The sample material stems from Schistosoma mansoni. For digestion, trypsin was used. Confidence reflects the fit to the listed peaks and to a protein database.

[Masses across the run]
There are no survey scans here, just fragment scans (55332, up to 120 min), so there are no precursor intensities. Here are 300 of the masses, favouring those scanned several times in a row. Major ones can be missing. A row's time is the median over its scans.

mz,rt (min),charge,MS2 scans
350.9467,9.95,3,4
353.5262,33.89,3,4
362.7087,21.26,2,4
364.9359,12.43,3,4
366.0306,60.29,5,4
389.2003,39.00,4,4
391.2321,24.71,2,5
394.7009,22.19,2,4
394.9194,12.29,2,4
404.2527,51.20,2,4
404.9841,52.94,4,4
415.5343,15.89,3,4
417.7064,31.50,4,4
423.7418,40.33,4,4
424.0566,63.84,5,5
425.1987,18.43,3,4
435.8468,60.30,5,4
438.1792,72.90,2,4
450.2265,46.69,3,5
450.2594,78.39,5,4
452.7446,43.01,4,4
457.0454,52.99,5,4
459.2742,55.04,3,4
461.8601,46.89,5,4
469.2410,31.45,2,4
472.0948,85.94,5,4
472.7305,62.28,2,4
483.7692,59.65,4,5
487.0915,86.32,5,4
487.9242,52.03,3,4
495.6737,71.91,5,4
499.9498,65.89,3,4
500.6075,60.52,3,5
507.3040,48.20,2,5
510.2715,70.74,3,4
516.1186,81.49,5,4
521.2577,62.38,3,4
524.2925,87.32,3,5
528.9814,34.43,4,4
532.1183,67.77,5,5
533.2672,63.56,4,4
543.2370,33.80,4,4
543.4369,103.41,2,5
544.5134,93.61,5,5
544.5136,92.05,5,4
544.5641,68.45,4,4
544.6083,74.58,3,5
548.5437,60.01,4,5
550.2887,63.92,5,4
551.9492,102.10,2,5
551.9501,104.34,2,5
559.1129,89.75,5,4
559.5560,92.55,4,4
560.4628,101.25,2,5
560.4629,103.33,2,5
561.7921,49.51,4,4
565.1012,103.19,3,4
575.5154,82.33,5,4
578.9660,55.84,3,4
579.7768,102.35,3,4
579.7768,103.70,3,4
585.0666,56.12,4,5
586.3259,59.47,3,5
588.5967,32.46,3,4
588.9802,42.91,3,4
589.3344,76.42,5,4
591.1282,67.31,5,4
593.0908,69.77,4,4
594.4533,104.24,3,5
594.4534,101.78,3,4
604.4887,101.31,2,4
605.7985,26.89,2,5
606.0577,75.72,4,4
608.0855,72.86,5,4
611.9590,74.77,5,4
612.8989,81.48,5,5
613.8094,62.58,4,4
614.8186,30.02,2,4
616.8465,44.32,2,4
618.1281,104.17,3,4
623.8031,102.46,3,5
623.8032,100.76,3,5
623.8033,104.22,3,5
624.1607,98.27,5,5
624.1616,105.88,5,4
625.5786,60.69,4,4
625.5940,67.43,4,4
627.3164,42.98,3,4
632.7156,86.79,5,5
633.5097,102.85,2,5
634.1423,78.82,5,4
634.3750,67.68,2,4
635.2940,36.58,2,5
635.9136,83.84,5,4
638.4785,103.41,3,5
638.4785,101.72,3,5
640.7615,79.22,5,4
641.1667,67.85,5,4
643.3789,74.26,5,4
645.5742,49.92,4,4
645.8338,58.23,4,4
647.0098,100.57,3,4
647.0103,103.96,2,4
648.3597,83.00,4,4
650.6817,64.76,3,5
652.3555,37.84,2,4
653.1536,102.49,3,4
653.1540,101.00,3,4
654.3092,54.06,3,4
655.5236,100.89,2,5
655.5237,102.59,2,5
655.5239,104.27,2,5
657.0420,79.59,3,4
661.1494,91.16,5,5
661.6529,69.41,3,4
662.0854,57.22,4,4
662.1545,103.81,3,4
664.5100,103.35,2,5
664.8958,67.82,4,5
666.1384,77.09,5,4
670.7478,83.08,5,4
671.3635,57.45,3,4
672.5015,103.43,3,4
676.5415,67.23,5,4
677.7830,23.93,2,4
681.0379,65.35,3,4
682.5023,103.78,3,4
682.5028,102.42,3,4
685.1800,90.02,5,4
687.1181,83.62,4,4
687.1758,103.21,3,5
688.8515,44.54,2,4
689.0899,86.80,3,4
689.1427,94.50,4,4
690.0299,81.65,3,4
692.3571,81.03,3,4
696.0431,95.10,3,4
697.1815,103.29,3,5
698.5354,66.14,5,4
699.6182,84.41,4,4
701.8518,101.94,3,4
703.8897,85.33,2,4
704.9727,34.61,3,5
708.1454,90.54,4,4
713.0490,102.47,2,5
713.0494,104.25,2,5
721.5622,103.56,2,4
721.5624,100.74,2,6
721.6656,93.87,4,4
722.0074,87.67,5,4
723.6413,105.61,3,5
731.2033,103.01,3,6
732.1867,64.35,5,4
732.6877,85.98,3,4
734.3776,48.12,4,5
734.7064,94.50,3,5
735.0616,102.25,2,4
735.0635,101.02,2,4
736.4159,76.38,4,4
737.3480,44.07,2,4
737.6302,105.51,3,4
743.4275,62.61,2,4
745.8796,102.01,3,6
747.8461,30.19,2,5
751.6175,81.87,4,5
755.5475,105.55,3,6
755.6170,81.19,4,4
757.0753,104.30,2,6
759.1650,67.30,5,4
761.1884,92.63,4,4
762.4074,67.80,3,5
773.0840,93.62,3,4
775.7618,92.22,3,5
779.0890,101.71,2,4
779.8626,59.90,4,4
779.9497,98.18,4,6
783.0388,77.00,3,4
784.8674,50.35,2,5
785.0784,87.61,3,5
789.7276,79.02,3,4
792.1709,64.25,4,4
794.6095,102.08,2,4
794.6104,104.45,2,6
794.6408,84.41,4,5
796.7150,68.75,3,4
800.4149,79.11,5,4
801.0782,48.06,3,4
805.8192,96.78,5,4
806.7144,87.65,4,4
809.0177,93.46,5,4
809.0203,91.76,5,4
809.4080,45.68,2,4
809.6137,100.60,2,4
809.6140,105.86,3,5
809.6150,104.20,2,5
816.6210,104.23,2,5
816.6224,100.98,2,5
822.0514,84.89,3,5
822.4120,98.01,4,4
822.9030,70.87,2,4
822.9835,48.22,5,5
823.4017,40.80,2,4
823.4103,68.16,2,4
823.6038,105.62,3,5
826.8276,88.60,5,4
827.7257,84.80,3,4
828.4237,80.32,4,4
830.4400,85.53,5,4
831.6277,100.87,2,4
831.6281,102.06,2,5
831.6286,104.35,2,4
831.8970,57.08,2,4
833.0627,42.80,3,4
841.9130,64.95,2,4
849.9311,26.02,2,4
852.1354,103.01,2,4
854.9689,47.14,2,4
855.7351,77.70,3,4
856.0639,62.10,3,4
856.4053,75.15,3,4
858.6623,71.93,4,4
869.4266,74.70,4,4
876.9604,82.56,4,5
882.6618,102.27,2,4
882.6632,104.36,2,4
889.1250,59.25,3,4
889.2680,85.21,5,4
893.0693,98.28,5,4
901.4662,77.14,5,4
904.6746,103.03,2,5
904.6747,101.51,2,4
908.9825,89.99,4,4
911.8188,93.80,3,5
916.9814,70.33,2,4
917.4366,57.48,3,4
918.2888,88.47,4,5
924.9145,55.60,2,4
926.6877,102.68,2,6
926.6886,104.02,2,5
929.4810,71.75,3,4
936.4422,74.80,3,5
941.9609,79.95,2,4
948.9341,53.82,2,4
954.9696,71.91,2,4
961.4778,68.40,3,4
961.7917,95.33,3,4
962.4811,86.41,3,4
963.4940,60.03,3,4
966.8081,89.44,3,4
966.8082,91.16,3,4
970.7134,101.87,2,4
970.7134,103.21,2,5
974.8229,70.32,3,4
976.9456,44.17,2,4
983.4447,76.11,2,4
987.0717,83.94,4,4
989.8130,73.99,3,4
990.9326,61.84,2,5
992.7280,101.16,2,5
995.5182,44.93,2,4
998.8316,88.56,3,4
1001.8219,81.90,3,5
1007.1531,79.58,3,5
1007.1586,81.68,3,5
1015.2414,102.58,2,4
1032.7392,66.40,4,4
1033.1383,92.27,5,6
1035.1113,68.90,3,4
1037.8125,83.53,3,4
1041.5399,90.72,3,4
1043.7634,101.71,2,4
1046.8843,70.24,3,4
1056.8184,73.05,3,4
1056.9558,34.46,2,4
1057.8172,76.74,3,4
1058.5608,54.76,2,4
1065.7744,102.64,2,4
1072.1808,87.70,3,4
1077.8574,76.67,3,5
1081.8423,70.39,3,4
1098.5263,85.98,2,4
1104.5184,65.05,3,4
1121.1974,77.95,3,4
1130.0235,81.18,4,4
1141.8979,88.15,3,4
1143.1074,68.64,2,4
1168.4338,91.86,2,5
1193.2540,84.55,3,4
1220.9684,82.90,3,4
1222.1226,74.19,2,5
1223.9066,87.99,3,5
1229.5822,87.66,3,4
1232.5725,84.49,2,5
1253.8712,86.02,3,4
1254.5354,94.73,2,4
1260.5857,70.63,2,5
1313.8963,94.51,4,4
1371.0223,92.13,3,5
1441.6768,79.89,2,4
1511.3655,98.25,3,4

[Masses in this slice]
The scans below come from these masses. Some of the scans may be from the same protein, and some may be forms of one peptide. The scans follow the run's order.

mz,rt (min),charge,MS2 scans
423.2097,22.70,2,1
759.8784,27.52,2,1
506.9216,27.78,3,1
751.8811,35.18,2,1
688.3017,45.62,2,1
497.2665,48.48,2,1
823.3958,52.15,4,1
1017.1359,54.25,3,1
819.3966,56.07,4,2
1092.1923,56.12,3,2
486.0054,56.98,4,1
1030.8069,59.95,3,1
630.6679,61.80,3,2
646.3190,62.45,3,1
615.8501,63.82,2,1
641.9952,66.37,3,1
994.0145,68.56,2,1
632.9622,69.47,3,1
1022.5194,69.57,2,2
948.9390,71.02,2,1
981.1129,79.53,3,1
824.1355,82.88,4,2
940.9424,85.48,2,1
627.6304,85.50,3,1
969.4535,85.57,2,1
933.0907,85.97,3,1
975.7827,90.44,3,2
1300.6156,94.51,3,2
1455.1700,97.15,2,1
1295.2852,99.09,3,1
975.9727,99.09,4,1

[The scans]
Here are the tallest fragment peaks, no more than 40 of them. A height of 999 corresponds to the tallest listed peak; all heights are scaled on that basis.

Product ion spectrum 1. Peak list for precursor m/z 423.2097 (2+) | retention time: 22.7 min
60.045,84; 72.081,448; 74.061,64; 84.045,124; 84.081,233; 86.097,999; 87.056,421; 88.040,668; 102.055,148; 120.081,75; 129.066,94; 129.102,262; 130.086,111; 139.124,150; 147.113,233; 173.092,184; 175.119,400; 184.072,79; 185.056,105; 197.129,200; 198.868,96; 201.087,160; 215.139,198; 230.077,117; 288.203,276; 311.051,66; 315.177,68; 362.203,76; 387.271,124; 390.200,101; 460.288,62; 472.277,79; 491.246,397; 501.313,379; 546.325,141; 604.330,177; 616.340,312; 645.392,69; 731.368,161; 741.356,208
Proposed sequence: NDDNVLR
Posterior probability: 0.99
Not ruled out: none in contention
Protein: Taurocyamine kinase (Smp_194770, P16641)
Peak labels: 86.10 immonium L/I; 88.04 immonium D; 72.08 immonium V; 87.06 a1; 175.12 y1; 501.31 y4; 616.34 y5; 288.20 y2; 731.37 y6; 387.27 y3; 230.08 b2

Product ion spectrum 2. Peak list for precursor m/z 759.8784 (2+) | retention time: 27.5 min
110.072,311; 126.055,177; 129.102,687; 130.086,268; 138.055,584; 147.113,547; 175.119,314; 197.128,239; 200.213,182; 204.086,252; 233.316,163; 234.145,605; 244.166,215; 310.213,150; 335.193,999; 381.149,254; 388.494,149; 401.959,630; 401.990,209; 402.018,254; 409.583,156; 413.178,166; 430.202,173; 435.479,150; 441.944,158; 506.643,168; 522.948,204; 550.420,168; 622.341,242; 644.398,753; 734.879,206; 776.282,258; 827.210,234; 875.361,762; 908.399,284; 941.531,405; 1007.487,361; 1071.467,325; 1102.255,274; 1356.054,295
Proposed sequence: TSSHTM[Oxidation]DVPVITSK
Posterior probability: 0.99
Not ruled out: none in contention
Protein: Eukaryotic translation initiation factor 5A (G4VDD2)
Peak labels: 335.19 y3; 875.36 b8; 644.40 y6; 129.10 y1-H2O; 234.15 y2; 147.11 y1; 941.53 y9-CH4SO; 110.07 immonium H; 130.09 y1-NH3; 776.28 b7; 413.18 b4; 310.21 int PVI

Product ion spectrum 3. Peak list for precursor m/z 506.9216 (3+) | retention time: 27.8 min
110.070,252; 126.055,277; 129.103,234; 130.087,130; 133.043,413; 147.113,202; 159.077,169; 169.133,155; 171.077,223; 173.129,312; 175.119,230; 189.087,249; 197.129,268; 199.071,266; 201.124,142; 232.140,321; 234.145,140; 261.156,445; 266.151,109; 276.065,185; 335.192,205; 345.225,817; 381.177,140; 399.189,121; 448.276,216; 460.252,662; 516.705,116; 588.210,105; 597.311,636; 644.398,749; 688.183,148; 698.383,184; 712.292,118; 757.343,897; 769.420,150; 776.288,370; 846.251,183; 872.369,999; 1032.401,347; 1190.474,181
Same neutral mass as scan 2, in a different charge state and at about the same time. Shared peaks include that scan's b7, y1, y2, y3 and y6.
Proposed sequence: TSSHTM[Oxidation]DVPVITSK
Posterior probability: 0.99
Not ruled out: none in contention
Protein: Eukaryotic translation initiation factor 5A (G4VDD2)
Peak labels: 644.40 y6; 776.29 b7; 110.07 immonium H; 189.09 b2; 129.10 y1-H2O; 171.08 b2-H2O; 448.28 y4; 335.19 y3; 147.11 y1; 234.15 y2; 130.09 y1-NH3; 712.29 b7-CH4SO
Probable co-eluting peptide: ESLSAC[Carbamidomethyl]DC[Carbamidomethyl]HDLGR/3 at m/z 507.21, with 175.12 y1; 232.14 y2; 345.23 y3; 460.25 y4; 597.31 y5; 757.34 y6; 872.37 y7; 1032.40 y8; 1190.47 y10

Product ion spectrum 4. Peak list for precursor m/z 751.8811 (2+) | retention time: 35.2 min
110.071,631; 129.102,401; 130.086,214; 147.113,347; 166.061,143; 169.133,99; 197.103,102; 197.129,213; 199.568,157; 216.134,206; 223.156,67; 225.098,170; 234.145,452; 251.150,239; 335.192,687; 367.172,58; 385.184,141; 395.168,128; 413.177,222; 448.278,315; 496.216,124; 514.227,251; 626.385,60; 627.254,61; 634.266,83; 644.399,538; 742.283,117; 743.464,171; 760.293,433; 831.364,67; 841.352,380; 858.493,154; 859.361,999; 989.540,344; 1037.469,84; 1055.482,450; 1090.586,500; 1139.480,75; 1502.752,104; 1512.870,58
Relative to scan 2, this peptide measures about 15.99 Da lighter. Shared peaks include that scan's b4, y1, y2, y3 and y6. Moved by the same mass: scan 2's b7 to 760.29, b8 to 859.36.
Proposed sequence: TSSHTMDVPVITSK
Posterior probability: 0.99
Not ruled out: none in contention
Protein: Eukaryotic translation initiation factor 5A (G4VDD2)
Peak labels: 859.36 b8; 335.19 y3; 110.07 immonium H; 644.40 y6; 1090.59 y10; 234.15 y2; 1055.48 b10; 760.29 b7; 129.10 y1-H2O; 841.35 b8-H2O; 147.11 y1; 989.54 y9; 448.28 y4; 514.23 b5; 413.18 b4; 130.09 y1-NH3; 197.13 int VP; 216.13 y2-H2O; 743.46 y7; 225.10 int SH; 858.49 y8; 385.18 a4; 395.17 b4-H2O; 496.22 b5-H2O; 742.28 b7-H2O; 1502.75 parent; 197.10 int SH-CO; 169.13 int VP-CO; 1037.47 b10-H2O; 831.36 a8; 627.25 b6-H2O; 626.39 y6-H2O

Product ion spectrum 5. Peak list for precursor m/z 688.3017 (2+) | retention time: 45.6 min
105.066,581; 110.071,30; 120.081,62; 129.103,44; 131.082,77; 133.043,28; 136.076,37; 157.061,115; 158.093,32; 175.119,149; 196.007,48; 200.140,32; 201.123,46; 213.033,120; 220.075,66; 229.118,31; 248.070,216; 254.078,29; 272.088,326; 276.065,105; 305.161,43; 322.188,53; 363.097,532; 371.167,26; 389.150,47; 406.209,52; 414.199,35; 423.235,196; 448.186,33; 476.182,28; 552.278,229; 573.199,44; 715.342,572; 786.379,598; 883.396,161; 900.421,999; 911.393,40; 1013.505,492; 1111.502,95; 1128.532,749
Proposed sequence: SC[Carbamidomethyl]DLNAYETFR
Posterior probability: 0.99
Not ruled out: none in contention
Protein: Taurocyamine kinase (Smp_194770, P16641)
Peak labels: 900.42 y7; 1128.53 y9; 786.38 y6; 715.34 y5; 363.10 b3; 1013.51 y8; 552.28 y4; 248.07 b2; 423.24 y3; 883.40 y7-NH3; 175.12 y1; 276.07 int C[Carbamidomethyl]D; 1111.50 y9-NH3; 220.08 a2; 120.08 immonium F; 322.19 y2; 406.21 y3-NH3; 389.15 int C[Carbamidomethyl]DL; 201.12 int DL-CO; 573.20 b5-NH3; 305.16 y2-NH3; 136.08 immonium Y; 414.20 int DLNA; 448.19 a4; 158.09 y1-NH3; 229.12 int DL; 133.04 immonium C(cam); 476.18 b4

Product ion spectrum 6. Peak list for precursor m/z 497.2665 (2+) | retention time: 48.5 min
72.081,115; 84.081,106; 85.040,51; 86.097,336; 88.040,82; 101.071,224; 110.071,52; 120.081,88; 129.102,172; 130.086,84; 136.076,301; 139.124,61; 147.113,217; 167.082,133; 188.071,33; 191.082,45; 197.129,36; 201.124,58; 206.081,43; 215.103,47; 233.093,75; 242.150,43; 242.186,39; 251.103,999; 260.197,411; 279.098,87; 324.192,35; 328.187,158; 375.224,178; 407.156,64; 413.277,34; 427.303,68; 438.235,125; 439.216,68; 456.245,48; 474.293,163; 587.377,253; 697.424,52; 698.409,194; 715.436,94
Proposed sequence: DYQLVDIK
Posterior probability: 0.99
Not ruled out: none in contention
Protein: Eukaryotic translation initiation factor 5A (G4VDD2)
Peak labels: 251.10 a2; 260.20 y2; 86.10 immonium L/I; 136.08 immonium Y; 587.38 y5; 101.07 immonium Q; 147.11 y1; 698.41 y6-NH3; 375.22 y3; 129.10 y1-H2O; 474.29 y4; 328.19 int LVD; 72.08 immonium V; 84.08 immonium K-NH3; 715.44 y6; 279.10 b2; 130.09 y1-NH3; 88.04 a1; 407.16 b3; 697.42 y6-H2O; 456.25 int QLVD; 215.10 int VD; 242.15 int QL; 242.19 y2-H2O

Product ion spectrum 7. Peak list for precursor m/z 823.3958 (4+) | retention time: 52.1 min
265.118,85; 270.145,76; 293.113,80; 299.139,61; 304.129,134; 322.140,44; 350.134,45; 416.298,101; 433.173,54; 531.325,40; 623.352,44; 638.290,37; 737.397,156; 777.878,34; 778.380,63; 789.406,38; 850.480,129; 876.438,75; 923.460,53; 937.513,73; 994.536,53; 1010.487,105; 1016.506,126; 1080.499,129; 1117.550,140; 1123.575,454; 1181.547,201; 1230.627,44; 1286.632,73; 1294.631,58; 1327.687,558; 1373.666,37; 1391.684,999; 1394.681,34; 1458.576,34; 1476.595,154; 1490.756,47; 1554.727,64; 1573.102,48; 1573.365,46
Proposed sequence: ISTALHNLSGEYEGTYYPLTGM[Oxidation]SEEDRIK
Posterior probability: 0.99
Not ruled out: none in contention
Protein: Taurocyamine kinase (Smp_194770, P16641)
Peak labels: 1391.68 y12; 1327.69 y12-CH4SO; 1123.58 b11; 1181.55 y10; 737.40 b7; 1117.55 y10-CH4SO; 304.13 int GTY-H2O; 850.48 b8; 1080.50 y9; 1016.51 y9-CH4SO; 416.30 y3; 265.12 int TY; 293.11 int EY; 876.44 y7; 1286.63 b12; 937.51 b9; 778.38 b15-H2O^2; 1294.63 y11; 994.54 b10; 1490.76 y13-CH4SO; 350.13 int GEY; 623.35 b6; 322.14 int GTY; 1230.63 y11-CH4SO; 531.33 y4; 789.41 y6; 1373.67 y12-H2O; 777.88 y13^2

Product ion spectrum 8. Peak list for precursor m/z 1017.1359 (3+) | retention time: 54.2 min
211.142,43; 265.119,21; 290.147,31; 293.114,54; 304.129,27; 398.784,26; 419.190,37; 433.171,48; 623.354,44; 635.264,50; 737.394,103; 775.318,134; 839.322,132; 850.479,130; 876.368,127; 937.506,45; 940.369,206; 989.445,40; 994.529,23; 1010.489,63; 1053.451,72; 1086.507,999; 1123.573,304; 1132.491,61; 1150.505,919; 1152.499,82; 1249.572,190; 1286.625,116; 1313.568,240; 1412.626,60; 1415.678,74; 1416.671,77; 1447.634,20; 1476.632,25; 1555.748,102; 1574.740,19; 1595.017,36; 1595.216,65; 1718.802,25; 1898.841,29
Against scan 7, this peptide measures about 241.17 Da lighter. Shared peaks include that scan's b6, b7, b8, b9, b10, b11 and b12. Shifted by that mass: scan 7's y7 to 635.26 (y5 here), y9 to 839.32 (y7 here), y10 to 940.37 (y8 here), y11 to 1053.45 (y9 here), y12 to 1150.51 (y10 here).
Proposed sequence: ISTALHNLSGEYEGTYYPLTGM[Oxidation]SEEDR
Posterior probability: 0.90
Not ruled out: none in contention
Protein: Taurocyamine kinase (Smp_194770, P16641)
Peak labels: 1086.51 y10-CH4SO; 1150.51 y10; 1123.57 b11; 1313.57 y11; 940.37 y8; 1249.57 y11-CH4SO; 775.32 y7-CH4SO; 839.32 y7; 850.48 b8; 876.37 y8-CH4SO; 1286.63 b12; 737.39 b7; 1555.75 b15-H2O; 1416.67 b13 isotope; 1415.68 b13; 1053.45 y9; 1132.49 y10-H2O; 1412.63 y12-CH4SO; 293.11 int EY; 635.26 y5; 937.51 b9; 623.35 b6; 419.19 y3; 290.15 y2; 1476.63 y12; 1718.80 b16-H2O; 994.53 b10; 265.12 int TY

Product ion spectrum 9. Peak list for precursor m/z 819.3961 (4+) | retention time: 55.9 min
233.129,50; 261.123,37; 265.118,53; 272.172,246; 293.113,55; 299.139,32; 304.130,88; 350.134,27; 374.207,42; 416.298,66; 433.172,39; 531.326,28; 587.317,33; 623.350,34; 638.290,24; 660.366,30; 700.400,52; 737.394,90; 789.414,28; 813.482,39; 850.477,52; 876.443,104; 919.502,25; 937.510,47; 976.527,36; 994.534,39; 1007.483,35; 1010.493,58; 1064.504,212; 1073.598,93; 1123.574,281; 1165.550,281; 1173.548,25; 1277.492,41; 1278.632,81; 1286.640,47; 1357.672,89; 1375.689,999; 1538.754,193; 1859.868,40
Relative to scan 7, this peptide measures about 16.00 Da lighter. Recurring here: that scan's b9, b10, b11, b12, y3, y4, y6 and y7. Moved by the same mass: scan 7's y9 to 1064.50, y10 to 1165.55, y11 to 1278.63, y12 to 1375.69.
Proposed sequence: ISTALHNLSGEYEGTYYPLTGMSEEDRIK
Posterior probability: 0.99
Not ruled out: none in contention
Protein: Taurocyamine kinase (Smp_194770, P16641)
Peak labels: 1375.69 y12; 1123.57 b11; 1165.55 y10; 1064.50 y9; 1538.75 y13; 876.44 y7; 737.39 b7; 1357.67 y12-H2O; 1278.63 y11; 416.30 y3; 293.11 int EY; 265.12 int TY; 850.48 b8; 233.13 int YP-CO; 1286.64 b12; 937.51 b9; 374.21 int YPL; 1859.87 y16; 994.53 b10; 261.12 int YP; 976.53 b10-H2O; 1007.48 y8; 623.35 b6; 660.37 y5; 789.41 y6; 531.33 y4; 350.13 int GEY; 919.50 b9-H2O

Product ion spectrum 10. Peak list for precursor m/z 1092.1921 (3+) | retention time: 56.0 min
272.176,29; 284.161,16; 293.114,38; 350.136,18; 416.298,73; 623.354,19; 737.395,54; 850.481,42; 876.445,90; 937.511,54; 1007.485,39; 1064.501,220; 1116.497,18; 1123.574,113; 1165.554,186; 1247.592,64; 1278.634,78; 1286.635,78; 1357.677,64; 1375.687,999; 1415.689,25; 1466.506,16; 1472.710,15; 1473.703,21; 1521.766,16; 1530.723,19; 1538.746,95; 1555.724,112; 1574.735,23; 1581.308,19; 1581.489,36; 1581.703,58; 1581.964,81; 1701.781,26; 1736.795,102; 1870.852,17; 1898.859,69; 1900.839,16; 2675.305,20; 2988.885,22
Same neutral mass as scan 9, at another charge and at about the same time. The peaks in common include that scan's y3, y7, y8, y9, y10, y11, y12 and y13.
Proposed sequence: ISTALHNLSGEYEGTYYPLTGMSEEDRIK
Posterior probability: 0.99
Not ruled out: none in contention
Protein: Taurocyamine kinase (Smp_194770, P16641)
Peak labels: 1375.69 y12; 1064.50 y9; 1165.55 y10; 1123.57 b11; 1555.72 b15-H2O; 1736.80 b16; 1538.75 y13; 876.45 y7; 1286.64 b12; 1278.63 y11; 416.30 y3; 1357.68 y12-H2O; 937.51 b9; 737.40 b7; 850.48 b8; 1007.49 y8; 293.11 int EY; 1415.69 b13; 1473.70 b14 isotope; 623.35 b6; 350.14 int GEY; 284.16 b3-H2O; 1472.71 b14

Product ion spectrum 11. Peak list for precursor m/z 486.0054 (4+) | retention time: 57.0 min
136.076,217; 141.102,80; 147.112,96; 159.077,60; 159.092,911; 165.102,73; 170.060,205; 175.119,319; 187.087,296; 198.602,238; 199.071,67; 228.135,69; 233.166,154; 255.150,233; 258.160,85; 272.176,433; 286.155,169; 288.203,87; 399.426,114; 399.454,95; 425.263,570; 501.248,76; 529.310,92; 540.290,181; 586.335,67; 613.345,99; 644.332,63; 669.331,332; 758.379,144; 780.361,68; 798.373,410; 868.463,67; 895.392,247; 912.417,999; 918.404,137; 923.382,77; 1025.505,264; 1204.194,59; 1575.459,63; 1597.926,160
Proposed sequence: QKNFLVWINEEDHIR
Posterior probability: 0.99
Not ruled out: none in contention
Protein: Taurocyamine kinase (Smp_194770, P16641)
Peak labels: 912.42 y7; 159.09 immonium W; 425.26 y3; 798.37 y6; 669.33 y5; 175.12 y1; 1025.51 y8; 895.39 y7-NH3; 540.29 y4; 286.16 int VW; 613.35 b5-H2O; 288.20 y2; 258.16 int VW-CO; 501.25 b4-NH3; 228.14 int IN; 780.36 y6-H2O

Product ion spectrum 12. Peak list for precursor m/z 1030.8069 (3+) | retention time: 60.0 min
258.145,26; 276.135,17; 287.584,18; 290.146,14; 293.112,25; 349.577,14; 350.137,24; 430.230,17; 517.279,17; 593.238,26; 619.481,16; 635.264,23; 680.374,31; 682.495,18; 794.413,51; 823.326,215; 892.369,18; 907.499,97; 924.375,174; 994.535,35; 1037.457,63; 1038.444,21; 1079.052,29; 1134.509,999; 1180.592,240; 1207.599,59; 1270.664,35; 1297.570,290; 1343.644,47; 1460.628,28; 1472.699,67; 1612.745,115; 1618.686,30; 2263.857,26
Proposed sequence: [Carbamidomethyl]-ISTALHNLSGEYEGTYYPLTGMSEEDR
Posterior probability: 0.70
Not ruled out: none in contention
Protein: Taurocyamine kinase (Smp_194770, P16641), if the peptide is right
Peak labels: 1134.51 y10; 1297.57 y11; 1180.59 b11; 823.33 y7; 924.38 y8; 1612.75 b15-H2O; 907.50 b8; 1472.70 b13; 1037.46 y9; 794.41 b7; 1343.64 b12; 994.54 b9; 680.37 b6; 1618.69 y14; 1460.63 y12; 258.15 b2; 293.11 int EY; 350.14 int GEY; 635.26 y5; 517.28 b10-H2O^2; 430.23 b4; 290.15 y2

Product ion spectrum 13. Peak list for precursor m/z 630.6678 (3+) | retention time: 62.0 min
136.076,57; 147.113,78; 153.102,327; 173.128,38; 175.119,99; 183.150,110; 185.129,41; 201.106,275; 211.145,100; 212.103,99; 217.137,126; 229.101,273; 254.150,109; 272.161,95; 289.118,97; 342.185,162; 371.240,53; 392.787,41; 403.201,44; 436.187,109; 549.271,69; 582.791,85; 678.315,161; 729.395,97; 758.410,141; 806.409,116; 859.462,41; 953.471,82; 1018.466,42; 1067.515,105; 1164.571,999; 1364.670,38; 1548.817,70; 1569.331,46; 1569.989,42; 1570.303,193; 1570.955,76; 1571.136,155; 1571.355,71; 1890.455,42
Proposed sequence: IPMLASLPNFKEIC[Carbamidomethyl]EK
Posterior probability: 0.99
Not ruled out: none in contention
Protein: Taurocyamine kinase (Smp_194770, P16641)
Peak labels: 1164.57 y9; 201.11 int PM-CO; 229.10 int PM; 342.19 b3; 678.32 y5; 806.41 y6; 183.15 a2; 436.19 y3; 254.15 int LAS-H2O; 1067.52 y8; 211.15 b2; 212.10 int PN; 729.40 int PNFKEI; 272.16 int LAS; 582.79 y9^2; 953.47 y7; 147.11 y1; 1548.82 y13; 549.27 y4; 403.20 int MLAS; 185.13 int LA

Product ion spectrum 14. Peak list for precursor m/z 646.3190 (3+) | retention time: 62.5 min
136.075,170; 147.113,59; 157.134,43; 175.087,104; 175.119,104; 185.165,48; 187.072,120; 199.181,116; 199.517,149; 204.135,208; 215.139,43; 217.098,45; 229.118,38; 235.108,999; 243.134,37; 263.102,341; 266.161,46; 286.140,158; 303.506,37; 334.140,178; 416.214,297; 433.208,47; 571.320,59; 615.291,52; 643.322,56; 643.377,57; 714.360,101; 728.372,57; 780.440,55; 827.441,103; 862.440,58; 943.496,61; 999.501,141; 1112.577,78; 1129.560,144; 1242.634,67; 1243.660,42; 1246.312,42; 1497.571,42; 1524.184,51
Proposed sequence: DFFDAVIADYHKVPDGK
Posterior probability: 0.99
Not ruled out: none in contention
Protein: Taurocyamine kinase (Smp_194770, P16641)
Peak labels: 235.11 a2; 263.10 b2; 416.21 y4; 204.14 y2; 334.14 int FDA; 136.08 immonium Y; 286.14 int DAV; 1129.56 y10; 187.07 int DA; 1242.63 y11; 943.50 y8; 147.11 y1; 643.38 y6; 780.44 y7; 433.21 int FDAV; 266.16 int HK
Probable co-eluting peptide: LLEDVASVLHYQPEGIR/3 at m/z 647.02, with 175.12 y1; 571.32 y5; 862.44 y7; 999.50 y8; 1112.58 y9

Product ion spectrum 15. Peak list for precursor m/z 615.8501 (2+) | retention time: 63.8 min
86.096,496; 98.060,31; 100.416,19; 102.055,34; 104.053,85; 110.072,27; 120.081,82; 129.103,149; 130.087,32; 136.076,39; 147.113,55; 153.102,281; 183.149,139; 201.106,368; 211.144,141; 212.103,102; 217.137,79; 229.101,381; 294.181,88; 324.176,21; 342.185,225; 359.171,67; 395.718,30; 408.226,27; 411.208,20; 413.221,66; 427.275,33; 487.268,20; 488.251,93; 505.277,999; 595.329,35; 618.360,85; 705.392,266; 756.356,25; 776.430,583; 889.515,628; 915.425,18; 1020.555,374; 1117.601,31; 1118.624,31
Against scan 13, the neutral mass is about 659.30 Da lighter. The peaks in common include that scan's b2, b3 and y1. Shifted by that mass: that scan's y7 to 294.18 (y2 here), y8 to 408.23 (y3 here), y9 to 505.28 (y4 here), y13 to 889.52 (y8 here).
Proposed sequence: IPMLASLPNFK
Posterior probability: 0.99
Not ruled out: none in contention
Protein: Taurocyamine kinase (Smp_194770, P16641)
Peak labels: 505.28 y4; 889.52 y8; 776.43 y7; 86.10 immonium L/I; 229.10 int PM; 1020.56 y9; 201.11 int PM-CO; 705.39 y6; 342.19 b3; 129.10 y1-H2O; 211.14 b2; 183.15 a2; 212.10 int PN; 488.25 y4-NH3; 294.18 y2; 104.05 immonium M; 618.36 y5; 120.08 immonium F; 359.17 int PNF; 413.22 int PMLA; 147.11 y1; 595.33 b6-H2O; 130.09 y1-NH3; 1117.60 y10; 408.23 y3; 324.18 b3-H2O; 487.27 y4-H2O

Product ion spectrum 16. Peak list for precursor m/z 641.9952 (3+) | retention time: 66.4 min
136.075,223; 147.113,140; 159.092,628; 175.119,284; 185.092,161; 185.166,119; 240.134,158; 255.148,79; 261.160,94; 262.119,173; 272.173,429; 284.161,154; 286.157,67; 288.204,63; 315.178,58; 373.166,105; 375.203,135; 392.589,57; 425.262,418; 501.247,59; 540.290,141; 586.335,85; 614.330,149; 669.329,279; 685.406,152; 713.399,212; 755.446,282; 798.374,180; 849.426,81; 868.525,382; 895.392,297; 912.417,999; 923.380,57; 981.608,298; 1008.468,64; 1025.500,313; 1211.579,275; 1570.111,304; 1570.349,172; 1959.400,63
Compared with scan 11, the neutral mass is about 17.03 Da lighter. The peaks in common include that scan's y1, y2, y3, y4, y5, y6, y7 and y8.
Proposed sequence: [Gln->pyro-Glu]-QKNFLVWINEEDHIR
Posterior probability: 0.99
Not ruled out: none in contention
Protein: Taurocyamine kinase (Smp_194770, P16641)
Peak labels: 912.42 y7; 159.09 immonium W; 425.26 y3; 1025.50 y8; 895.39 y7-NH3; 175.12 y1; 669.33 y5; 1211.58 y9; 713.40 b6; 798.37 y6; 262.12 int NF; 240.13 b2; 685.41 a6; 614.33 b5; 540.29 y4; 375.20 int NFL; 261.16 int FL; 586.34 a5; 286.16 int VW; 1008.47 y8-NH3; 288.20 y2; 501.25 b4

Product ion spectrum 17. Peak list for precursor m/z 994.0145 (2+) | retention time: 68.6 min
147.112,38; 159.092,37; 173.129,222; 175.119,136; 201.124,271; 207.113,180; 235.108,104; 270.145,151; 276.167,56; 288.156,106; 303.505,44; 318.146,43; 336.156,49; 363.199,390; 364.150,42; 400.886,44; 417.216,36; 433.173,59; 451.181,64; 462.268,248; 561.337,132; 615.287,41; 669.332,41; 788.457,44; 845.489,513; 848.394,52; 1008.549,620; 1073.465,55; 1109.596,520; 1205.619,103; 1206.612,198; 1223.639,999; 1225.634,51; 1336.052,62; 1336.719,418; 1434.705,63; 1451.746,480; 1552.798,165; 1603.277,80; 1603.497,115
Proposed sequence: SLSFTDLNTYGNLVVSTR
Posterior probability: 0.99
Not ruled out: none in contention
Protein: Taurocyamine kinase (Smp_194770, P16641)
Peak labels: 1223.64 y11; 1008.55 y9; 1109.60 y10; 845.49 y8; 1451.75 y13; 1336.72 y12; 363.20 y3; 201.12 b2; 462.27 y4; 173.13 a2; 1206.61 y11-NH3; 207.11 int SF-CO; 1552.80 y14; 270.15 b3-H2O; 175.12 y1; 561.34 y5; 288.16 b3; 235.11 int SF; 1205.62 y11-H2O; 451.18 int SFTD; 276.17 y2; 336.16 int SFT; 788.46 y7; 318.15 int SFT-H2O; 364.15 int FTD; 417.22 b4-H2O

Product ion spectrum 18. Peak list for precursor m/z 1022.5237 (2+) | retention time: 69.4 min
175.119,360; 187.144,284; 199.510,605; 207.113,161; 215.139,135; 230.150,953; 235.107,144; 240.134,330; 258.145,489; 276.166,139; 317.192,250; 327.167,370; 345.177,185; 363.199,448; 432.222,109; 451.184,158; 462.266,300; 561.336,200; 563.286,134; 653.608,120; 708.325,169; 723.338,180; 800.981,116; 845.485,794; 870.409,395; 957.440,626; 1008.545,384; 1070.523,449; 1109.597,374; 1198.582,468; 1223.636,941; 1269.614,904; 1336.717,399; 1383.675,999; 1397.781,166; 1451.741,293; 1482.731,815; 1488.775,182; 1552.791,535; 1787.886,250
Against scan 17, the neutral mass is about 57.02 Da heavier. Shared peaks include that scan's y5, y8, y9, y10, y11, y12, y13 and y14. Shifted by that mass: scan 17's b2 to 258.15, b3 to 345.18.
Proposed sequence: [Carbamidomethyl]-SLSFTDLNTYGNLVVSTR
Posterior probability: 0.70
Not ruled out: none in contention
Protein: Taurocyamine kinase (Smp_194770, P16641), if the peptide is right
Peak labels: 230.15 a2; 1223.64 y11; 845.49 y8; 1552.79 y14; 258.15 b2; 363.20 y3; 1336.72 y12; 1008.55 y9; 1109.60 y10; 327.17 b3-H2O; 175.12 y1; 240.13 b2-H2O; 462.27 y4; 1451.74 y13; 561.34 y5; 345.18 b3; 708.33 b6; 207.11 int SF-CO; 451.18 int SFTD; 235.11 int SF; 276.17 y2

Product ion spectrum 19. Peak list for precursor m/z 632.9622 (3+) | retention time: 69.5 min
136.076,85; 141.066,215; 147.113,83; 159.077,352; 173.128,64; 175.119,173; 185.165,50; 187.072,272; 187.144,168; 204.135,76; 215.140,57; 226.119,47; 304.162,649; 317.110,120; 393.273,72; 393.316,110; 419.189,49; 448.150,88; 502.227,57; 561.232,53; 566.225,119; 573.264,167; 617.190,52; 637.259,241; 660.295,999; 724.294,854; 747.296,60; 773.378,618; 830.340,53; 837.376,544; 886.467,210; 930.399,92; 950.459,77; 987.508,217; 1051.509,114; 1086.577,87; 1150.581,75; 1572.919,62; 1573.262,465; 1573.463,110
Proposed sequence: GESDNMIVTILSAM[Oxidation]DER
Posterior probability: 0.99
Not ruled out: none in contention
Protein: Eukaryotic translation initiation factor 5A (G4VDD2)
Peak labels: 660.30 y6-CH4SO; 724.29 y6; 304.16 y2; 773.38 y7-CH4SO; 837.38 y7; 159.08 a2; 187.07 b2; 637.26 y5; 987.51 y9-CH4SO; 886.47 y8-CH4SO; 175.12 y1; 187.14 int TI-CO; 573.26 y5-CH4SO; 317.11 int SDN; 566.23 y4; 1051.51 y9; 448.15 int SDNM; 1086.58 y10-CH4SO; 950.46 y8; 1150.58 y10; 747.30 b7; 215.14 int TI; 502.23 y4-CH4SO; 617.19 b6-NH3; 419.19 y3

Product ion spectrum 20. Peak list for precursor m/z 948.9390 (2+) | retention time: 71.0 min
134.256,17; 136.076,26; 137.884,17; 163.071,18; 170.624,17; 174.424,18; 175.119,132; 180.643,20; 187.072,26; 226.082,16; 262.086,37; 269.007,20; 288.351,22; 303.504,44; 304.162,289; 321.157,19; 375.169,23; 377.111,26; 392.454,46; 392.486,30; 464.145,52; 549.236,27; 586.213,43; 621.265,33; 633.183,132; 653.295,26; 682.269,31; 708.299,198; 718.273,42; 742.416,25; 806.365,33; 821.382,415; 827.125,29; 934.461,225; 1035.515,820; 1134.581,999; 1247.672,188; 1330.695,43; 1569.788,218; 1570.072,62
Same neutral mass as scan 19, in a different charge state, but 2 min later. A modification may sit on another residue here, which would move the fragments between the two sites. The peaks in common include scan 19's b2, y1 and y2.
Proposed sequence: GESDNM[Oxidation]IVTILSAMDER
Posterior probability: 0.99
Not ruled out: none in contention
Protein: Eukaryotic translation initiation factor 5A (G4VDD2)
Peak labels: 1134.58 y10; 1035.52 y9; 821.38 y7; 304.16 y2; 934.46 y8; 708.30 y6; 1247.67 y11; 175.12 y1; 633.18 b6-NH3; 464.15 int SDNM[Oxidation]; 586.21 b6-CH4SO; 262.09 int NM[Oxidation]; 621.27 y5; 377.11 int DNM[Oxidation]; 187.07 b2; 375.17 int NM[Oxidation]I

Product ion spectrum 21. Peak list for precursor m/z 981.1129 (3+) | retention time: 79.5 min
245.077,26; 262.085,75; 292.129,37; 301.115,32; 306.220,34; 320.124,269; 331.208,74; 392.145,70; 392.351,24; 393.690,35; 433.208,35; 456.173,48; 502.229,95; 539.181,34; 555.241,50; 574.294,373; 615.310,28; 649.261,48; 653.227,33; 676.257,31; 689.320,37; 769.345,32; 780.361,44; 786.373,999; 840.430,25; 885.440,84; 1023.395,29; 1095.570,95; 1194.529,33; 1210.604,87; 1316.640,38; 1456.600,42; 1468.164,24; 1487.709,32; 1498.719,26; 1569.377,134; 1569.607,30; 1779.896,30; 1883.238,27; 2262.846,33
Proposed sequence: DGFLSLM[Oxidation]GEDLNM[Oxidation]FEDIPVPDNEVGR
Posterior probability: 0.90
Not ruled out: none in contention
Protein: Eukaryotic translation initiation factor 5A (G4VDD2)
Peak labels: 786.37 y7; 574.29 y5; 320.12 b3; 502.23 b5-H2O; 1095.57 y10; 1210.60 y11; 885.44 y8; 262.09 int NM[Oxidation]; 331.21 y3; 392.15 int FED; 555.24 int PDNEV; 456.17 int PDNE; 780.36 b7; 292.13 a3; 689.32 y6; 433.21 b4; 393.69 y7^2; 539.18 int M[Oxidation]FED; 1194.53 b11; 769.35 y7-NH3; 615.31 b6-H2O; 245.08 int ED

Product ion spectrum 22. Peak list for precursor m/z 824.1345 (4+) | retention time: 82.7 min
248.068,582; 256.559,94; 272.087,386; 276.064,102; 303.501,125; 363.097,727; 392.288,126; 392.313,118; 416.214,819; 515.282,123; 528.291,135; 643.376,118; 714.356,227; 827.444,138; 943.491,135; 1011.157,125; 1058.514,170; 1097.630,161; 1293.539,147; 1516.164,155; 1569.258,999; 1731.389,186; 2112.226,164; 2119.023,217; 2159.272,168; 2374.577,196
Compared with scan 14, the neutral mass is about 1356.57 Da heavier. Recurring here: scan 14's y4, y6 and y8.
Proposed sequence: SC[Carbamidomethyl]DLNAYETFRDFFDAVIADYHKVPDGK
Posterior probability: 0.90
Not ruled out: none in contention
Protein: Taurocyamine kinase (Smp_194770, P16641)
Peak labels: 416.21 y4; 363.10 b3; 248.07 b2; 1058.51 y9; 943.49 y8; 528.29 int YHKV; 515.28 y5; 643.38 y6; 276.06 int C[Carbamidomethyl]D

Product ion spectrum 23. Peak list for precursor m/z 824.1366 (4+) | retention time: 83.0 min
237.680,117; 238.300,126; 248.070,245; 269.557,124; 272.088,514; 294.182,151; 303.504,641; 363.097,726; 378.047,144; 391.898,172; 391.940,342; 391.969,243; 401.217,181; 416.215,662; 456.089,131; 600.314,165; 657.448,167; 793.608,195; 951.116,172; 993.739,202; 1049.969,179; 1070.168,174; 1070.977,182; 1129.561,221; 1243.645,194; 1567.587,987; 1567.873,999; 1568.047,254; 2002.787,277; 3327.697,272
The same precursor as scan 22 and at about the same time. The peaks in common include scan 22's b2, b3 and y4.
Proposed sequence: SC[Carbamidomethyl]DLNAYETFRDFFDAVIADYHKVPDGK
Posterior probability: 0.60
Not ruled out: none in contention
Protein: Taurocyamine kinase (Smp_194770, P16641), if the peptide is right
Peak labels: 363.10 b3; 416.22 y4; 248.07 b2; 1129.56 y10

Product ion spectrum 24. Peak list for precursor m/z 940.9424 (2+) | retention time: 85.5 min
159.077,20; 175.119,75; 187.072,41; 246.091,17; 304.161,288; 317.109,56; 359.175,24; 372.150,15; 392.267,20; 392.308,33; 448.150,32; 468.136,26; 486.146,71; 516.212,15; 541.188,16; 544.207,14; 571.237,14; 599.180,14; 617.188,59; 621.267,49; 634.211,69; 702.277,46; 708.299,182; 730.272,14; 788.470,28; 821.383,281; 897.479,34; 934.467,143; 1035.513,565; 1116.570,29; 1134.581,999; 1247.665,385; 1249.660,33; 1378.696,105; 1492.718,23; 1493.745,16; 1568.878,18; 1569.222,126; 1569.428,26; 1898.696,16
Compared with scan 20, the neutral mass is about 15.99 Da lighter. Shared peaks include that scan's y2, y5, y6, y7, y8, y9, y10 and y11.
Proposed sequence: GESDNMIVTILSAMDER
Posterior probability: 0.99
Not ruled out: none in contention
Protein: Eukaryotic translation initiation factor 5A (G4VDD2)
Peak labels: 1134.58 y10; 1035.51 y9; 1247.67 y11; 304.16 y2; 821.38 y7; 708.30 y6; 934.47 y8; 1378.70 y12; 175.12 y1; 486.15 b5-NH3; 634.21 b6; 617.19 b6-NH3; 317.11 int SDN; 621.27 y5; 187.07 b2; 448.15 int SDNM; 1116.57 y10-H2O; 359.18 int NMI; 159.08 a2; 246.09 int NM; 730.27 b7-NH3

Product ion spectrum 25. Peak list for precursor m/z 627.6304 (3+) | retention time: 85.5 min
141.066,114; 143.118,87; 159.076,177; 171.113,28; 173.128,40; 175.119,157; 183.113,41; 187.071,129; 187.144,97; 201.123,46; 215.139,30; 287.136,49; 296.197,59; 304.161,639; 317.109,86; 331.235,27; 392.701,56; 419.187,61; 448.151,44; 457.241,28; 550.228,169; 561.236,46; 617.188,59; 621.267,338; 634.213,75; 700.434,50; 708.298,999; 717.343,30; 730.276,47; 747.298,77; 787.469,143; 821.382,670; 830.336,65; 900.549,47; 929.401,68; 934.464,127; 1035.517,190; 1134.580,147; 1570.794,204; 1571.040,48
Same neutral mass as scan 24, at another charge and at about the same time. Shared peaks include that scan's y1, y2, y5, y6, y7, y8, y9 and y10.
Proposed sequence: GESDNMIVTILSAMDER
Posterior probability: 0.99
Not ruled out: none in contention
Protein: Eukaryotic translation initiation factor 5A (G4VDD2)
Peak labels: 708.30 y6; 821.38 y7; 304.16 y2; 621.27 y5; 1035.52 y9; 159.08 a2; 550.23 y4; 175.12 y1; 1134.58 y10; 187.07 b2; 934.46 y8; 187.14 int TI-CO; 317.11 int SDN; 747.30 b7; 634.21 b6; 929.40 b9-H2O; 419.19 y3; 617.19 b6-NH3; 287.14 y2-NH3; 730.28 b7-NH3; 201.12 int VT; 448.15 int SDNM; 183.11 int VT-H2O; 173.13 int VT-CO; 215.14 int TI
Probable co-eluting peptide: GLSFAENFLLSGAAAVIAK/3 at m/z 627.02, with 171.11 b2; 331.24 y3; 700.43 y8; 787.47 y9; 900.55 y10

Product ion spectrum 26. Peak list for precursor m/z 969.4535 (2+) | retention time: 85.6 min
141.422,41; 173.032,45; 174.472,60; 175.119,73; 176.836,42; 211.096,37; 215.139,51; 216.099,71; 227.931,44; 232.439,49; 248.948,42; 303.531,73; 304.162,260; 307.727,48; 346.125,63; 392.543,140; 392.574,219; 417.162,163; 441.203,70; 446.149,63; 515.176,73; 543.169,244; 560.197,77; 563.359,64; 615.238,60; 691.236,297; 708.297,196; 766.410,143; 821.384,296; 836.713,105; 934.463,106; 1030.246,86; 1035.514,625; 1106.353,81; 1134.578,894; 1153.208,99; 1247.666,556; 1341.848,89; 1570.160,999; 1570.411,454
Compared with scan 24, the neutral mass is about 57.02 Da heavier. Shared peaks include that scan's y1, y2, y6, y7, y8, y9, y10 and y11. Shifted by that mass: that scan's b6 to 691.24.
Proposed sequence: [Carbamidomethyl]-GESDNMIVTILSAMDER
Posterior probability: 0.65
Not ruled out: none in contention
Protein: Eukaryotic translation initiation factor 5A (G4VDD2), if the peptide is right
Peak labels: 1134.58 y10; 1035.51 y9; 1247.67 y11; 691.24 b6; 821.38 y7; 304.16 y2; 543.17 b5-NH3; 708.30 y6; 934.46 y8; 560.20 b5; 175.12 y1; 216.10 a2; 446.15 b4; 215.14 int TI

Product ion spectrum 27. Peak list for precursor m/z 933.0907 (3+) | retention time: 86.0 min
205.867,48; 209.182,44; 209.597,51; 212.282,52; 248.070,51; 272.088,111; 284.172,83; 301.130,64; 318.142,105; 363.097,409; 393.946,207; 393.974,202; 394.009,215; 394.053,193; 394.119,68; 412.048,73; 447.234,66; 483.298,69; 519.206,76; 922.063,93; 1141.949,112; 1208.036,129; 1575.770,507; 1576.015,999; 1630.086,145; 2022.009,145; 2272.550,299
Compared with scan 22, the neutral mass is about 496.26 Da lighter. Shared peaks include that scan's b2 and b3. Moved by the same mass: that scan's y8 to 447.23 (y3 here).
Proposed sequence: SC[Carbamidomethyl]DLNAYETFRDFFDAVIADYHK
Posterior probability: 0.60
Not ruled out: none in contention
Protein: Taurocyamine kinase (Smp_194770, P16641), if the peptide is right
Peak labels: 363.10 b3; 284.17 y2; 447.23 y3; 248.07 b2

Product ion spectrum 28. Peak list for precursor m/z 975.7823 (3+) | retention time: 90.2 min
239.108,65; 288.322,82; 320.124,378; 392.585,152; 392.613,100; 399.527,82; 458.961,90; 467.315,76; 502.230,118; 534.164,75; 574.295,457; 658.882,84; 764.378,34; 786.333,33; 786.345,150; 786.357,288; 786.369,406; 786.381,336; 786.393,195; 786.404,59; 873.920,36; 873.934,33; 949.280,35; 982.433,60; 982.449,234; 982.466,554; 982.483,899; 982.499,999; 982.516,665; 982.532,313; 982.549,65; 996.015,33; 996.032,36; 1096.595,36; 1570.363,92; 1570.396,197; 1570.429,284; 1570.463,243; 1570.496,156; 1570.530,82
Relative to scan 21, the neutral mass is about 15.99 Da lighter. Recurring here: that scan's b3, y5 and y7. Shifted by that mass: that scan's b7 to 764.38.
Proposed sequence: DGFLSLMGEDLNM[Oxidation]FEDIPVPDNEVGR
Posterior probability: 0.50
Not ruled out: DGFLSLM[Oxidation]GEDLNMFEDIPVPDNEVGR (prob. 0.10)
Protein: Eukaryotic translation initiation factor 5A (G4VDD2), if the peptide is right
Peak labels for the first candidate: 982.50 y9; 574.30 y5; 786.37 y7; 320.12 b3; 502.23 b5-H2O; 764.38 b7

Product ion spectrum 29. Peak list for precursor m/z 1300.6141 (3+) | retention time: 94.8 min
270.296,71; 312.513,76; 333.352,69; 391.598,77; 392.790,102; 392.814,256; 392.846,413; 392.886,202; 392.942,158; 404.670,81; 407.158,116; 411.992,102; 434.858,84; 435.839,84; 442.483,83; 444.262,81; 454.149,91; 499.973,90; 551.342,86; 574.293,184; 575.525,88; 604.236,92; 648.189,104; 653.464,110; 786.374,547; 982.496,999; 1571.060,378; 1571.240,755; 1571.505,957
Proposed sequence: DYQLVDIKDGFLSLMGEDLNM[Oxidation]FEDIPVPDNEVGR
Posterior probability: 0.35
Not ruled out: DYQLVDIKDGFLSLM[Oxidation]GEDLNMFEDIPVPDNEVGR (prob. 0.25)
Protein: Eukaryotic translation initiation factor 5A (G4VDD2), if the peptide is right
Peak labels for the first candidate: 982.50 y9; 786.37 y7; 574.29 y5; 407.16 b3

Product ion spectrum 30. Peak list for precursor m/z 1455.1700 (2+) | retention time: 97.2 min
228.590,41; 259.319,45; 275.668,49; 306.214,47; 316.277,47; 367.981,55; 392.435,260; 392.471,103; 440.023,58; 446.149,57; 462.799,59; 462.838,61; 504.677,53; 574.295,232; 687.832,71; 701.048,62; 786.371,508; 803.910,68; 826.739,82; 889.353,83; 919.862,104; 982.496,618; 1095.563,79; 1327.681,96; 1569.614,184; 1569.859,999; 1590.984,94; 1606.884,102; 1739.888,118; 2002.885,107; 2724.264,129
Compared with scan 21, the neutral mass is about 31.99 Da lighter. The peaks in common include scan 21's y5, y7 and y10.
Proposed sequence: DGFLSLMGEDLNMFEDIPVPDNEVGR
Posterior probability: 0.60
Not ruled out: none in contention
Protein: Eukaryotic translation initiation factor 5A (G4VDD2), if the peptide is right
Peak labels: 982.50 y9; 786.37 y7; 574.30 y5; 1095.56 y10

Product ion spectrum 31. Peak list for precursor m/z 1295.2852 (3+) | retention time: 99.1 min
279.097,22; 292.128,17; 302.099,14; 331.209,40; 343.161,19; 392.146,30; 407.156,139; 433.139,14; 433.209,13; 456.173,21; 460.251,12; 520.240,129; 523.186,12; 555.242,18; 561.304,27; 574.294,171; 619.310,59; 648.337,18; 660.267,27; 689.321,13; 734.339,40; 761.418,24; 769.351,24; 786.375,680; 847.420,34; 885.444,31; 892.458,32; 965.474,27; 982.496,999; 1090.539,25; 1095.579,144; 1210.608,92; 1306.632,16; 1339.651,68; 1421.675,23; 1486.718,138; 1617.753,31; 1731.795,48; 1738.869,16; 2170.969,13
Compared with scan 21, this peptide measures about 942.52 Da heavier. Recurring here: scan 21's y3, y5, y6, y7, y8, y10 and y11.
Proposed sequence: DYQLVDIKDGFLSLMGEDLNMFEDIPVPDNEVGR
Posterior probability: 0.99
Not ruled out: none in contention
Protein: Eukaryotic translation initiation factor 5A (G4VDD2)
Peak labels: 982.50 y9; 786.38 y7; 574.29 y5; 1095.58 y10; 407.16 b3; 1486.72 y13; 520.24 b4; 1210.61 y11; 1339.65 y12; 619.31 b5; 1731.80 y15; 331.21 y3; 734.34 b6; 847.42 b7; 885.44 y8; 1617.75 y14; 392.15 int FED; 965.47 y9-NH3; 1090.54 b9; 769.35 y7-NH3; 279.10 b2; 456.17 int PDNE; 343.16 int DLN; 555.24 int PDNEV; 292.13 int YQ; 1738.87 b15; 433.14 int MGED; 302.10 int GED; 689.32 y6; 433.21 int DGFL; 460.25 y4; 523.19 int MFED

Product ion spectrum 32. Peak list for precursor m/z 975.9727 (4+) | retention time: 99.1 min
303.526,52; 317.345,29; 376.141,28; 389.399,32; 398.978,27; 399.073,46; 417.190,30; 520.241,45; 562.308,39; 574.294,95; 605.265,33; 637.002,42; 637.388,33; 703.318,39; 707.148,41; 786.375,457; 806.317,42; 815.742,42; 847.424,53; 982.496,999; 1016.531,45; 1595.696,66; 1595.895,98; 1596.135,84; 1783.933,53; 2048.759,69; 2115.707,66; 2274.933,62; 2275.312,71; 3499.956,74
Proposed sequence: DYQLVDIKDGFLSLM[Oxidation]GEDLNMFEDIPVPDNEVGR at M+1
Posterior probability: 0.30
Not ruled out: DYQLVDIKDGFLSLMGEDLNM[Oxidation]FEDIPVPDNEVGR at M+1 (prob. 0.30)
Protein: Eukaryotic translation initiation factor 5A (G4VDD2), if the peptide is right
Peak labels for the first candidate: 982.50 y9; 786.38 y7; 574.29 y5; 847.42 b7; 520.24 b4

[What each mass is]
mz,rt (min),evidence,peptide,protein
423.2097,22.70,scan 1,NDDNVLR,Smp_194770
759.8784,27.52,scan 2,TSSHTM[Oxidation]DVPVITSK,Eukaryotic translation initiation factor 5A (G4VDD2)
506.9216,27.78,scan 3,TSSHTM[Oxidation]DVPVITSK,Eukaryotic translation initiation factor 5A (G4VDD2)
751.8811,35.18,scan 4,TSSHTMDVPVITSK,Eukaryotic translation initiation factor 5A (G4VDD2)
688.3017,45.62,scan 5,SC[Carbamidomethyl]DLNAYETFR,Smp_194770
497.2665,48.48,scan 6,DYQLVDIK,Eukaryotic translation initiation factor 5A (G4VDD2)
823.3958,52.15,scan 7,ISTALHNLSGEYEGTYYPLTGM[Oxidation]SEEDRIK,Smp_194770
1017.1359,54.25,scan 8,ISTALHNLSGEYEGTYYPLTGM[Oxidation]SEEDR,Smp_194770
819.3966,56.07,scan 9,ISTALHNLSGEYEGTYYPLTGMSEEDRIK,Smp_194770
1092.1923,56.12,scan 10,ISTALHNLSGEYEGTYYPLTGMSEEDRIK,Smp_194770
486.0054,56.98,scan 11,QKNFLVWINEEDHIR,Smp_194770
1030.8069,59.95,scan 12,[Carbamidomethyl]-ISTALHNLSGEYEGTYYPLTGMSEEDR (uncertain),"Smp_194770, if the peptide is right"
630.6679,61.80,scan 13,IPMLASLPNFKEIC[Carbamidomethyl]EK,Smp_194770
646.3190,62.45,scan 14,DFFDAVIADYHKVPDGK,Smp_194770
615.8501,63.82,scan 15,IPMLASLPNFK,Smp_194770
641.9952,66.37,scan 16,[Gln->pyro-Glu]-QKNFLVWINEEDHIR,Smp_194770
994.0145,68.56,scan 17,SLSFTDLNTYGNLVVSTR,Smp_194770
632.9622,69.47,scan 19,GESDNMIVTILSAM[Oxidation]DER,Eukaryotic translation initiation factor 5A (G4VDD2)
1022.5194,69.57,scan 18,[Carbamidomethyl]-SLSFTDLNTYGNLVVSTR (uncertain),"Smp_194770, if the peptide is right"
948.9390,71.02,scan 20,GESDNM[Oxidation]IVTILSAMDER,Eukaryotic translation initiation factor 5A (G4VDD2)
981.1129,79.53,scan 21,DGFLSLM[Oxidation]GEDLNM[Oxidation]FEDIPVPDNEVGR,Eukaryotic translation initiation factor 5A (G4VDD2)
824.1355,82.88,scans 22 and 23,SC[Carbamidomethyl]DLNAYETFRDFFDAVIADYHKVPDGK,Smp_194770
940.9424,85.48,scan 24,GESDNMIVTILSAMDER,Eukaryotic translation initiation factor 5A (G4VDD2)
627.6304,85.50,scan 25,GESDNMIVTILSAMDER,Eukaryotic translation initiation factor 5A (G4VDD2)
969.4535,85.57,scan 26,[Carbamidomethyl]-GESDNMIVTILSAMDER (uncertain),"Eukaryotic translation initiation factor 5A (G4VDD2), if the peptide is right"
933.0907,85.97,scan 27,SC[Carbamidomethyl]DLNAYETFRDFFDAVIADYHK (uncertain),"Smp_194770, if the peptide is right"
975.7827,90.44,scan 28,DGFLSLMGEDLNM[Oxidation]FEDIPVPDNEVGR (uncertain),"Eukaryotic translation initiation factor 5A (G4VDD2), if the peptide is right"
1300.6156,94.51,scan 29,DYQLVDIKDGFLSLMGEDLNM[Oxidation]FEDIPVPDNEVGR (only a guess),"Eukaryotic translation initiation factor 5A (G4VDD2), if the peptide is right"
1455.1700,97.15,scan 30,DGFLSLMGEDLNMFEDIPVPDNEVGR (uncertain),"Eukaryotic translation initiation factor 5A (G4VDD2), if the peptide is right"
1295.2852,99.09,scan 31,DYQLVDIKDGFLSLMGEDLNMFEDIPVPDNEVGR,Eukaryotic translation initiation factor 5A (G4VDD2)
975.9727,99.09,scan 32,DYQLVDIKDGFLSLM[Oxidation]GEDLNMFEDIPVPDNEVGR at M+1 (only a guess),"Eukaryotic translation initiation factor 5A (G4VDD2), if the peptide is right"

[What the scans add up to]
- Scans 1, 5, 7, 8, 9, 10, 11, 13, 14, 15, 16, 17 and 22: 10 peptides of Taurocyamine kinase (Smp_194770, P16641). These scans cover residues 94-121, 134-151, 179-207, 217-223, 242-256 and 314-329 of its 746 residues. Scans 12, 18, 23 and 27 may belong here too.
- Scans 2, 3, 4, 6, 19, 20, 21, 24, 25 and 31: 5 peptides of Eukaryotic translation initiation factor 5A (G4VDD2). These scans cover residues 76-123 and 133-149 of its 160 residues. Scans 26, 28, 29, 30 and 32 may belong here too.